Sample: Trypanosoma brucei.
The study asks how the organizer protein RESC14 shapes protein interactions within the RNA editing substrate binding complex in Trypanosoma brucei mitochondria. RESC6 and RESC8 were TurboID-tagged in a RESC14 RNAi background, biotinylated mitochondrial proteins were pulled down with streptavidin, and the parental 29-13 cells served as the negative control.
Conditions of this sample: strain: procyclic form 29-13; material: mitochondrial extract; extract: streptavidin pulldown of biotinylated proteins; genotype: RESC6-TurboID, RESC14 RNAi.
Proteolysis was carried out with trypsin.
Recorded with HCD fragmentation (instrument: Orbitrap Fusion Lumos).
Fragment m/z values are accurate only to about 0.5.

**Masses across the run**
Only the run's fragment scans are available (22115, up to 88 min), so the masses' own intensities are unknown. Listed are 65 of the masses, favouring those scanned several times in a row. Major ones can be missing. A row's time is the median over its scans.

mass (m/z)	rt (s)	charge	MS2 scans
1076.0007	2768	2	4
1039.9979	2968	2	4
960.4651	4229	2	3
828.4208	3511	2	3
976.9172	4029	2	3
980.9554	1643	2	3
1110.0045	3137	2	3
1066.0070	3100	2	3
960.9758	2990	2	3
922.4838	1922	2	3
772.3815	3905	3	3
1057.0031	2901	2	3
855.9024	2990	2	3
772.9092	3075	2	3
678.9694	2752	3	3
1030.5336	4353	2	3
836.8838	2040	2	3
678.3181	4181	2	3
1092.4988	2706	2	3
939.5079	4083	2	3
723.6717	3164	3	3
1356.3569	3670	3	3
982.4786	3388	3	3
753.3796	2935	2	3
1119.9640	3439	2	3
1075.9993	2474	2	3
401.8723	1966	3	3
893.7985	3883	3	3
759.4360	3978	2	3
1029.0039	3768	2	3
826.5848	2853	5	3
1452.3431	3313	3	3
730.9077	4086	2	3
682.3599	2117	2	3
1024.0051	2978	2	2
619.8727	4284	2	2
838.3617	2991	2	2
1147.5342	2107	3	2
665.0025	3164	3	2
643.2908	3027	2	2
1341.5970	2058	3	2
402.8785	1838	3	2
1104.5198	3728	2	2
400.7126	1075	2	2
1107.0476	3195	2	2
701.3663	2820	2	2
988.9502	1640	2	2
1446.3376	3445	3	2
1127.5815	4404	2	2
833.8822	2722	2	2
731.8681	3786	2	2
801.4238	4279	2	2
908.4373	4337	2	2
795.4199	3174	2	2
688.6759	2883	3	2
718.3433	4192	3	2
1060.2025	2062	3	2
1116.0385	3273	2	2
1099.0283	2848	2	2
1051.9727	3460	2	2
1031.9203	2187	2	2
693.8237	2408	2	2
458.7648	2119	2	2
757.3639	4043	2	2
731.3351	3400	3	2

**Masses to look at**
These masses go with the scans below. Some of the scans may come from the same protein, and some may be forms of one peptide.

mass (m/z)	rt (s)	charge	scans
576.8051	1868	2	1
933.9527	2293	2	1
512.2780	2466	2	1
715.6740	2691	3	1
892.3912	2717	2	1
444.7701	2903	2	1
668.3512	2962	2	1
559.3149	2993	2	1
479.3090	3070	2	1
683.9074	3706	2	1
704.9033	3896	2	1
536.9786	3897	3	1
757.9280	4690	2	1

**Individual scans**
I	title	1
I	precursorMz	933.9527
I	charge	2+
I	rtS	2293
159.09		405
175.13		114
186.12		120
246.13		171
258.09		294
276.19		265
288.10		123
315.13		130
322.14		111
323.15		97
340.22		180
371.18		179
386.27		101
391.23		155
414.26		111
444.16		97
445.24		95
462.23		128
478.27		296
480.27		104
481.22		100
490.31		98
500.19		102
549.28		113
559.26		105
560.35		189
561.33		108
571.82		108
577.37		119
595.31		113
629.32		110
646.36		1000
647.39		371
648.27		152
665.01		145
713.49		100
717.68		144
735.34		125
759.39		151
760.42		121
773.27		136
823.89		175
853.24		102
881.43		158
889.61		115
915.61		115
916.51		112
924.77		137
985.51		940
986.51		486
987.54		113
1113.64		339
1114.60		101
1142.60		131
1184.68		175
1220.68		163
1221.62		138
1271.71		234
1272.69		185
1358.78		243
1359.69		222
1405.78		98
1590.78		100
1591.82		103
Call: YGTWSSAKPELPASDEK via the M+1 peak
Probability: 0.99
From: Uncharacterized protein (Tb07.5F10.840, Q57UM3)
Annotated peaks: W immonium at 159.09, y2 at 276.19, b3 at 322.14, y3 at 391.23, y4 at 478.27, a4 at 480.27, b4-H2O at 490.31, y5 at 549.28, b5-H2O at 577.37, b5 at 595.31, y6-NH3 at 629.32, y6 at 646.36, y6 isotope at 647.39, b7-H2O at 735.34, y7 at 759.39, b8 at 881.43, precursor-H2O++ at 924.77, y9 at 985.51, y9 isotope at 986.51, y10 at 1113.64, y10 isotope at 1114.60, y11 at 1184.68, b11 at 1220.68, b11 isotope at 1221.62, y12 at 1271.71, y12 isotope at 1272.69, y13 at 1358.78, y13 isotope at 1359.69, b15 at 1590.78, b15 isotope at 1591.82

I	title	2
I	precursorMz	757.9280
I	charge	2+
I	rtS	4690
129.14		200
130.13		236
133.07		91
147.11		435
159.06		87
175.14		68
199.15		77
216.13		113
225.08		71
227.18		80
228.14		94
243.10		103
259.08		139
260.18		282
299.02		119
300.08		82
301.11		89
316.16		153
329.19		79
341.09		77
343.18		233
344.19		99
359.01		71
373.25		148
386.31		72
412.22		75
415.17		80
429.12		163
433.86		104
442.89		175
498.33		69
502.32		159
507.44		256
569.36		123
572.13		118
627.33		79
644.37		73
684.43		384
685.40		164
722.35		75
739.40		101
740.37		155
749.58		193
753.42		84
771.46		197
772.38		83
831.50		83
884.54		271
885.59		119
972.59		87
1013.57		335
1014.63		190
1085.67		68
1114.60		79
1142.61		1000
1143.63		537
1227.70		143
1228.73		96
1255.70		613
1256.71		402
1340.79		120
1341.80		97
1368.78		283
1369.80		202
Call: RADLLDSLEELIK
Probability: 0.99
From: Uncharacterized protein (Tb07.5F10.840, Q57UM3)
Annotated peaks: a1 or y1-H2O at 129.14, y1-NH3 at 130.13, y1 at 147.11, b2 at 228.14, y2 at 260.18, b3 at 343.18, y3 at 373.25, b7++ at 386.31, b8++ at 442.89, b9-H2O++ at 498.33, y4 at 502.32, b9++ at 507.44, b5 at 569.36, y11++ at 644.37, b6 at 684.43, b6 isotope at 685.40, b7-H2O at 753.42, b7 at 771.46, b7 isotope at 772.38, y7 at 831.50, b8 at 884.54, b8 isotope at 885.59, b9 at 1013.57, b9 isotope at 1014.63, a10 at 1114.60, b10 at 1142.61, b10 isotope at 1143.63, a11 at 1227.70, b11 at 1255.70, b11 isotope at 1256.71, y12-H2O or a12 at 1340.79, b12 at 1368.78, b12 isotope at 1369.80

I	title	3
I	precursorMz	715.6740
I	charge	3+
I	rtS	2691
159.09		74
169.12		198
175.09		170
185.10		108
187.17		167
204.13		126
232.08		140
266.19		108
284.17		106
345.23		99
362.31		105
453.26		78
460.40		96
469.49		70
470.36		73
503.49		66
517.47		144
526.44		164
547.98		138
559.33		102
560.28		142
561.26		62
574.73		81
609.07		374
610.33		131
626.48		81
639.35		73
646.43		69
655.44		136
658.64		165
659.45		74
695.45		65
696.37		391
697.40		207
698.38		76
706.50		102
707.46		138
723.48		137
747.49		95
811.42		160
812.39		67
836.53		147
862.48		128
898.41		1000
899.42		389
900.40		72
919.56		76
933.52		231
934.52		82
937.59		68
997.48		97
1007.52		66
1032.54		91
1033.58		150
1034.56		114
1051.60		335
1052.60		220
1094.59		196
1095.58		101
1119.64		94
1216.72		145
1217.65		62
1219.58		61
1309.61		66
Call: C[+57.0215]AIAGHLITNPVSDGGEYDR
Probability: 0.99
From: Uncharacterized protein (Tb07.5F10.840, Q57UM3)
Annotated peaks: y1 at 175.09, a2 at 204.13, b2 at 232.08, b3 at 345.23, b7++ at 362.31, y3 at 453.26, b9++ at 469.49, b10-H2O++ at 517.47, b10++ at 526.44, y10++ at 547.98, b11++ at 574.73, b6 at 610.33, y5 at 639.35, y12-H2O++ at 646.43, y12++ at 655.44, a7 at 695.45, y6 at 696.37, y6 isotope at 697.40, b7 at 723.48, y7 at 811.42, y7 isotope at 812.39, b8 at 836.53, y8 at 898.41, y8 isotope at 899.42, b9 at 937.59, y9 at 997.48, b10-H2O at 1033.58, b10-H2O isotope at 1034.56, b10 at 1051.60, b10 isotope at 1052.60, y10 at 1094.59, y10 isotope at 1095.58, y12 at 1309.61

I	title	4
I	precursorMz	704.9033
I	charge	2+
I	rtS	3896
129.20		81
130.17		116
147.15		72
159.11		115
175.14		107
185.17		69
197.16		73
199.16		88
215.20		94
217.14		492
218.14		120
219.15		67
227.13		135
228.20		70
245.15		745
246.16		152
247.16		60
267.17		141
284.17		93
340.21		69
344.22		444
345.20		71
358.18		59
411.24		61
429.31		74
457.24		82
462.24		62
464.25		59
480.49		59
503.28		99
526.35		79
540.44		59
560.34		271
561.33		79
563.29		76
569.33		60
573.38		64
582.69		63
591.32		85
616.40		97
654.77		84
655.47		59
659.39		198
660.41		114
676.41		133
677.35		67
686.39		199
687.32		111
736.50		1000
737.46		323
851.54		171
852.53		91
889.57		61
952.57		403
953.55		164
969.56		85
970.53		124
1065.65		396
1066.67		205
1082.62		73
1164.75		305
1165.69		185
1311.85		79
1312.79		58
Call: PFVLTDPLHITR
Probability: 0.99
From: Uncharacterized protein (Tb07.5F10.840, Q57UM3)
Annotated peaks: y1 at 175.14, a2 at 217.14, b2-H2O at 227.13, b2 at 245.15, b3 at 344.22, a4 at 429.31, b4 at 457.24, y4 at 526.35, b5-H2O at 540.44, b6-H2O at 655.47, y6 at 736.50, y6 isotope at 737.46, y7 at 851.54, y7 isotope at 852.53, y8 at 952.57, y8 isotope at 953.55, y9 at 1065.65, y9 isotope at 1066.67, y10 at 1164.75, y10 isotope at 1165.69, y11 at 1311.85, y11 isotope at 1312.79

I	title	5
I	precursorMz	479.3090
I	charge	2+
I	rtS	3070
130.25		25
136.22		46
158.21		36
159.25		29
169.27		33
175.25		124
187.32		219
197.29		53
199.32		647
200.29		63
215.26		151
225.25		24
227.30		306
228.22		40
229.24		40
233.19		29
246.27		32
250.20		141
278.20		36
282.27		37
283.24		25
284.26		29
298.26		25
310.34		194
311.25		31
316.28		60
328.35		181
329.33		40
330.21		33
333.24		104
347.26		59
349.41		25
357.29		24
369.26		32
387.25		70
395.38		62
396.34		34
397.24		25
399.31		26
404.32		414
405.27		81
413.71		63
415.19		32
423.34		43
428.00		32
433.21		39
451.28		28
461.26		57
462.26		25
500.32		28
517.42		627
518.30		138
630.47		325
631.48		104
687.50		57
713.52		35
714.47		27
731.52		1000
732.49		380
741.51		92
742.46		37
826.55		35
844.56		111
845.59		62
Call: LLTLLASAR
Probability: 0.99
From: Uncharacterized protein (Tb07.5F10.840, Q57UM3)
Annotated peaks: y1-NH3 at 158.21, y1 at 175.25, a2 at 199.32, b2 at 227.30, y2-NH3 at 229.24, y2 at 246.27, y5-H2O++ at 250.20, b3-H2O at 310.34, b3 at 328.35, y3 at 333.24, y4-NH3 at 387.25, y4 at 404.32, y4 isotope at 405.27, b4-H2O at 423.34, y5-NH3 at 500.32, y5 at 517.42, y5 isotope at 518.30, y6 at 630.47, y6 isotope at 631.48, y7-H2O at 713.52, y7 at 731.52, y7 isotope at 732.49, y8-H2O at 826.55, y8 at 844.56, y8 isotope at 845.59

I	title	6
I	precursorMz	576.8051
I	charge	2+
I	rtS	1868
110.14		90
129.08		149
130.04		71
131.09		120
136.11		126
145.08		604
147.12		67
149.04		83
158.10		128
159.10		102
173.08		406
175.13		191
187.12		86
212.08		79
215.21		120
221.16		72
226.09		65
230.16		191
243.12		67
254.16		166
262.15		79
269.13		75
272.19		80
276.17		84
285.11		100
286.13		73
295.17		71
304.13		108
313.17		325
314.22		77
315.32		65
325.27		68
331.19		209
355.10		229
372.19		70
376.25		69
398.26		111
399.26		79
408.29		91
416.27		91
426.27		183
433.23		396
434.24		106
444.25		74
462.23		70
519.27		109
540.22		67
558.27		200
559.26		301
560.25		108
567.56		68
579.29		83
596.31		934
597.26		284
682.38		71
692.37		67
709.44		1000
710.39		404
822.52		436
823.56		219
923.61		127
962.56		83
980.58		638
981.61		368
Call: TAGTIIYGSNR
Probability: 0.99
From: Uncharacterized protein (Tb07.5F10.840, Q57UM3)
Annotated peaks: Y immonium at 136.11, a2 at 145.08, y1-NH3 at 158.10, b2 at 173.08, y1 at 175.13, b3-H2O at 212.08, b3 at 230.16, y2-NH3 at 272.19, b4-H2O at 313.17, b4 at 331.19, y3 at 376.25, y4-NH3 or a5 at 416.27, b5-H2O at 426.27, y4 at 433.23, y4 isotope at 434.24, b5 at 444.25, y8++ at 462.23, y5-NH3 at 579.29, y5 at 596.31, y5 isotope at 597.26, y6 at 709.44, y6 isotope at 710.39, y7 at 822.52, y7 isotope at 823.56, y8 at 923.61, y9-H2O at 962.56, y9 at 980.58, y9 isotope at 981.61

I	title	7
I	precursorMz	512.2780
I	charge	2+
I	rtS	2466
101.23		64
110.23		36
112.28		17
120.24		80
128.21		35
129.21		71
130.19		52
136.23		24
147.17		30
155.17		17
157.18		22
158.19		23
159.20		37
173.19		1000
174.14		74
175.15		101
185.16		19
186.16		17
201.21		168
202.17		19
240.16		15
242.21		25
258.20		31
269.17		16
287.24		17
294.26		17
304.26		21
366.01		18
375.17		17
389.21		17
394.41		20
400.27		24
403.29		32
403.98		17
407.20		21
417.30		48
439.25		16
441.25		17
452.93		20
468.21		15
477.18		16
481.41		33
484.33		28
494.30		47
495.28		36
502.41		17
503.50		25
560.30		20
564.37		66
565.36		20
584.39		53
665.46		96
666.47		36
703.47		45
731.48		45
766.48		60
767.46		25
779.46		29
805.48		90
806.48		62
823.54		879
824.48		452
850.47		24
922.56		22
Call: TVGTTFLER
Probability: 0.99
From: Uncharacterized protein (Tb07.5F10.840, Q57UM3)
Annotated peaks: F immonium at 120.24, y1-H2O at 157.18, y1-NH3 at 158.19, a2 at 173.19, y1 at 175.15, b2 at 201.21, b3 at 258.20, y2 at 304.26, y3-NH3 at 400.27, y3 at 417.30, precursor-H2O++ at 503.50, y4 at 564.37, y4 isotope at 565.36, y5 at 665.46, y5 isotope at 666.47, y6 at 766.48, y6 isotope at 767.46, y7-H2O at 805.48, y7 at 823.54, y7 isotope at 824.48, y8 at 922.56

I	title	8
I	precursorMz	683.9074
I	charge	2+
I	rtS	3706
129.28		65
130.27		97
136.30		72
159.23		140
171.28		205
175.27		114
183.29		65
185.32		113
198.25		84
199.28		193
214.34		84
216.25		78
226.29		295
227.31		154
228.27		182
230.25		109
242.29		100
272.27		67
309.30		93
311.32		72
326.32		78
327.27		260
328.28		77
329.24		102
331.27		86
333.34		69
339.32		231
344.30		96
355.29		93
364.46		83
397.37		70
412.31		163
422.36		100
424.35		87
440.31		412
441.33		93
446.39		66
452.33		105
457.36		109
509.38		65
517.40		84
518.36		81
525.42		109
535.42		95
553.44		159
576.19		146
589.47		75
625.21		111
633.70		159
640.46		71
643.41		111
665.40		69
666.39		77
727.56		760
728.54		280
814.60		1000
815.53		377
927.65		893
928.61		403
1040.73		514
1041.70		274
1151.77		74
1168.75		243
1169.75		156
Call: TPQLLSPLASALR
Probability: 0.99
From: Uncharacterized protein (Tb07.5F10.840, Q57UM3)
Annotated peaks: a2 at 171.28, y1 at 175.27, b2 at 199.28, b3-H2O at 309.30, b3 at 327.27, y7++ at 364.46, a4 at 412.31, b4-H2O at 422.36, b4 at 440.31, b4 isotope at 441.33, y4 at 446.39, y5 at 517.40, a5 at 525.42, b5-H2O at 535.42, b5 at 553.44, y12++ at 633.70, b6 at 640.46, y7 at 727.56, y7 isotope at 728.54, y8 at 814.60, y8 isotope at 815.53, y9 at 927.65, y9 isotope at 928.61, y10 at 1040.73, y10 isotope at 1041.70, y11-NH3 at 1151.77, y11 at 1168.75, y11 isotope at 1169.75

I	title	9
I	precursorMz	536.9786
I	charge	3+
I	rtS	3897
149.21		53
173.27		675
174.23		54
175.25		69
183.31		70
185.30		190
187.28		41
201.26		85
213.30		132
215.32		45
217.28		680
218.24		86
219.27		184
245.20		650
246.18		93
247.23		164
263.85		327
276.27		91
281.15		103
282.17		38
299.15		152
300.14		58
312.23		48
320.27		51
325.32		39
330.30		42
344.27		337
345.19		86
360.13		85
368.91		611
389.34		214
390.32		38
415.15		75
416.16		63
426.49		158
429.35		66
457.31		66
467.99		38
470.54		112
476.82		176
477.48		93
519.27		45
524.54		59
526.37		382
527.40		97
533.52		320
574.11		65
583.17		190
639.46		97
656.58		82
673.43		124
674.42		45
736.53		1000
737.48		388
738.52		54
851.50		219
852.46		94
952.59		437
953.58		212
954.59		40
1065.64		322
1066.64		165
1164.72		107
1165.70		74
Compared with scan 4, the neutral mass is about 200.12 Da heavier. The peaks in common include scan 4's y1, y4, y6, y7, y8, y9 and y10.
Call: SIPFVLTDPLHITR
Probability: 0.99
From: Uncharacterized protein (Tb07.5F10.840, Q57UM3)
Annotated peaks: a2 at 173.27, y1 at 175.25, b2 at 201.26, y4++ at 263.85, y2 at 276.27, y5++ at 320.27, y6++ at 368.91, y3 at 389.34, y3 isotope at 390.32, y7++ at 426.49, y8-H2O++ at 467.99, y12+++ at 470.54, y8++ or b9-H2O++ at 476.82, y9-H2O++ at 524.54, y4 at 526.37, y4 isotope at 527.40, y9++ at 533.52, y10++ at 583.17, y5 at 639.46, y11++ at 656.58, y6 at 736.53, y6 isotope at 737.48, y7 at 851.50, y7 isotope at 852.46, y8 at 952.59, y8 isotope at 953.58, y9 at 1065.64, y9 isotope at 1066.64, y10 at 1164.72, y10 isotope at 1165.70

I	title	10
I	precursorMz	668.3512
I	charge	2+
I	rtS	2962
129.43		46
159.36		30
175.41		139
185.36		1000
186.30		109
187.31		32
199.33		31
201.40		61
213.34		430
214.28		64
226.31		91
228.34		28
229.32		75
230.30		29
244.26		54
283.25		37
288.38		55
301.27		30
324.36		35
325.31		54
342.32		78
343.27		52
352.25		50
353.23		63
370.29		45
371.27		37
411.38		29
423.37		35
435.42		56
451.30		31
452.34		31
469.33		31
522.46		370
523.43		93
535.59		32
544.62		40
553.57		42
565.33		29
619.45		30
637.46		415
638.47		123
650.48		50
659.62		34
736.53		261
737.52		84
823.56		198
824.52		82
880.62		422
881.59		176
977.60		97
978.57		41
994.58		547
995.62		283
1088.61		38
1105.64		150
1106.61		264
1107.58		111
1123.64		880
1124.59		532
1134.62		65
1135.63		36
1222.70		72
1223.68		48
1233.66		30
Call: LVENGSVDSFLR
Probability: 0.99
From: Uncharacterized protein (Tb07.5F10.840, Q57UM3)
Annotated peaks: y1 at 175.41, a2 at 185.36, b2 at 213.34, y2 at 288.38, b3-H2O at 324.36, b3-NH3 at 325.31, b3 at 342.32, y3 at 435.42, y4 at 522.46, y4 isotope at 523.43, y5-H2O at 619.45, y5 at 637.46, y5 isotope at 638.47, precursor-H2O++ at 659.62, y6 at 736.53, y6 isotope at 737.52, y7 at 823.56, y7 isotope at 824.52, y8 at 880.62, y8 isotope at 881.59, y9-NH3 at 977.60, y9-NH3 isotope at 978.57, y9 at 994.58, y9 isotope at 995.62, y10-H2O at 1105.64, y10-NH3 at 1106.61, y10-NH3 isotope at 1107.58, y10 at 1123.64, y10 isotope at 1124.59, y11 at 1222.70, y11 isotope at 1223.68

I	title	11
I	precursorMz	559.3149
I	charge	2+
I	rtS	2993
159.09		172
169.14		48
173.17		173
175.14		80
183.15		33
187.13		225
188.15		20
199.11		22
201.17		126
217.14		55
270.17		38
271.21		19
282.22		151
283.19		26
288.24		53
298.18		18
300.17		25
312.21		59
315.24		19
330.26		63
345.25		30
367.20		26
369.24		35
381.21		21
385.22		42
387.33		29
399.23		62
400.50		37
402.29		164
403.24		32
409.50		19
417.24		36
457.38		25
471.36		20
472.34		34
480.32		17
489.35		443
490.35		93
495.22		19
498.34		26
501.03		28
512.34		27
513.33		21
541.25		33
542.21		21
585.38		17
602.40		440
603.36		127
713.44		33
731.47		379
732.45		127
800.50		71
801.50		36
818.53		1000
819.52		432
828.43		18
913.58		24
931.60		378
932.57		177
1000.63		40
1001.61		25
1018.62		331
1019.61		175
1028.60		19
Call: VSLSELSGGLR
Probability: 0.99
From: Uncharacterized protein (Tb07.5F10.840, Q57UM3)
Annotated peaks: a2 at 159.09, b2-H2O at 169.14, y1 at 175.14, b2 at 187.13, y2-H2O at 270.17, b3-H2O at 282.22, y2 at 288.24, b3 at 300.17, y3 at 345.25, b4-H2O at 369.24, y4-NH3 at 385.22, b4 at 387.33, y4 at 402.29, y4 isotope at 403.24, y5-H2O at 471.36, y5-NH3 at 472.34, y5 at 489.35, y5 isotope at 490.35, b5-H2O at 498.34, y6-NH3 at 585.38, y6 at 602.40, y6 isotope at 603.36, y7-H2O at 713.44, y7 at 731.47, y7 isotope at 732.45, y8-H2O at 800.50, y8 at 818.53, y8 isotope at 819.52, y9-H2O at 913.58, y9 at 931.60, y9 isotope at 932.57, y10-H2O at 1000.63, y10 at 1018.62, y10 isotope at 1019.61

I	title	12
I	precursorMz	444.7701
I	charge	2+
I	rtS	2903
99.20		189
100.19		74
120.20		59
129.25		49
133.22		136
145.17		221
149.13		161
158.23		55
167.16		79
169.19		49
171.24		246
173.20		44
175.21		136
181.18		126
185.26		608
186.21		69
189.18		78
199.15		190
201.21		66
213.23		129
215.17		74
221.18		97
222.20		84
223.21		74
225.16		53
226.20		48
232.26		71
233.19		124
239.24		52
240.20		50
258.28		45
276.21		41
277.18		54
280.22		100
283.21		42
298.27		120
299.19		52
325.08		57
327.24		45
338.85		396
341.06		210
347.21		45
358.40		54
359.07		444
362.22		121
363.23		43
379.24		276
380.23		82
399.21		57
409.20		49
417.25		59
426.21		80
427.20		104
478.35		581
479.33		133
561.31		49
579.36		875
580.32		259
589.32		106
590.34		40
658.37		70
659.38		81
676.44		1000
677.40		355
Call: VLPTVFGR
Probability: 0.99
From: Uncharacterized protein (Tb07.5F10.840, Q57UM3)
Annotated peaks: F immonium at 120.20, y1-NH3 at 158.23, y1 at 175.21, a2 at 185.26, b2 at 213.23, y2-NH3 at 215.17, y2 at 232.26, y6++ at 338.85, y3-NH3 at 362.22, y3-NH3 isotope at 363.23, y3 at 379.24, y3 isotope at 380.23, y4 at 478.35, y4 isotope at 479.33, y5-H2O at 561.31, y5 at 579.36, y5 isotope at 580.32, y6-H2O at 658.37, y6-NH3 at 659.38, y6 at 676.44, y6 isotope at 677.40

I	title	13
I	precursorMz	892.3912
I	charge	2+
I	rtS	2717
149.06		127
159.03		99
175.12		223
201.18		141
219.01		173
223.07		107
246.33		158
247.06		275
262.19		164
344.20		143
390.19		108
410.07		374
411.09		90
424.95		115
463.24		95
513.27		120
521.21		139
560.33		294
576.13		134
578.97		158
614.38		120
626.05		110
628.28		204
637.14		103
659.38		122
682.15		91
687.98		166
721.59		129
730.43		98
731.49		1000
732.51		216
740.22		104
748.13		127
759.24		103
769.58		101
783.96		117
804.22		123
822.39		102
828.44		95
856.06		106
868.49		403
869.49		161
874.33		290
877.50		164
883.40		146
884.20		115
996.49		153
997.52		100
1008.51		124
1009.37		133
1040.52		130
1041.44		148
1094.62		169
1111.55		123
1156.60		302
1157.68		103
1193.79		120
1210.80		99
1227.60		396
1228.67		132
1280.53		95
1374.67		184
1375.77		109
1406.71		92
Call: DMYFAC[+57.0215]QHPLMQSR
Probability: 0.99
From: Uncharacterized protein (Tb07.5F10.840, Q57UM3)
Annotated peaks: y1 at 175.12, a2 at 219.01, b2 at 247.06, y2 at 262.19, y3 at 390.19, b3 at 410.07, b3 isotope at 411.09, y4 at 521.21, y9++ at 578.97, y10++ at 614.38, b5 at 628.28, y11++ at 687.98, y6 at 731.49, y6 isotope at 732.51, y12++ at 769.58, y7 at 868.49, y7 isotope at 869.49, precursor-H2O++ at 883.40, y8 at 996.49, y8 isotope at 997.52, y9 at 1156.60, y9 isotope at 1157.68, y10 at 1227.60, y10 isotope at 1228.67, y11 at 1374.67, y11 isotope at 1375.77

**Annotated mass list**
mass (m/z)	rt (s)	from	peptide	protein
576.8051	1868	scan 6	TAGTIIYGSNR	Tb07.5F10.840
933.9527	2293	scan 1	YGTWSSAKPELPASDEK via the M+1 peak	Tb07.5F10.840
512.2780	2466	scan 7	TVGTTFLER	Tb07.5F10.840
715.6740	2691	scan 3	C[+57.0215]AIAGHLITNPVSDGGEYDR	Tb07.5F10.840
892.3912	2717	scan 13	DMYFAC[+57.0215]QHPLMQSR	Tb07.5F10.840
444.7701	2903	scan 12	VLPTVFGR	Tb07.5F10.840
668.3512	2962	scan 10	LVENGSVDSFLR	Tb07.5F10.840
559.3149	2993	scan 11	VSLSELSGGLR	Tb07.5F10.840
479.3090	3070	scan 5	LLTLLASAR	Tb07.5F10.840
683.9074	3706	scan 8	TPQLLSPLASALR	Tb07.5F10.840
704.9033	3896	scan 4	PFVLTDPLHITR	Tb07.5F10.840
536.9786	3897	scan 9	SIPFVLTDPLHITR	Tb07.5F10.840
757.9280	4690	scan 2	RADLLDSLEELIK	Tb07.5F10.840

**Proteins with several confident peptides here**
- Scans 1, 2, 3, 4, 5, 6, 7, 8, 9, 10, 11, 12 and 13: 13 peptides of Uncharacterized protein (Tb07.5F10.840, Q57UM3). These scans cover residues 424-444, 473-480, 611-624, 876-912, 1096-1106, 1147-1160, 1217-1225, 1315-1331 and 1419-1438 of its 1452 residues.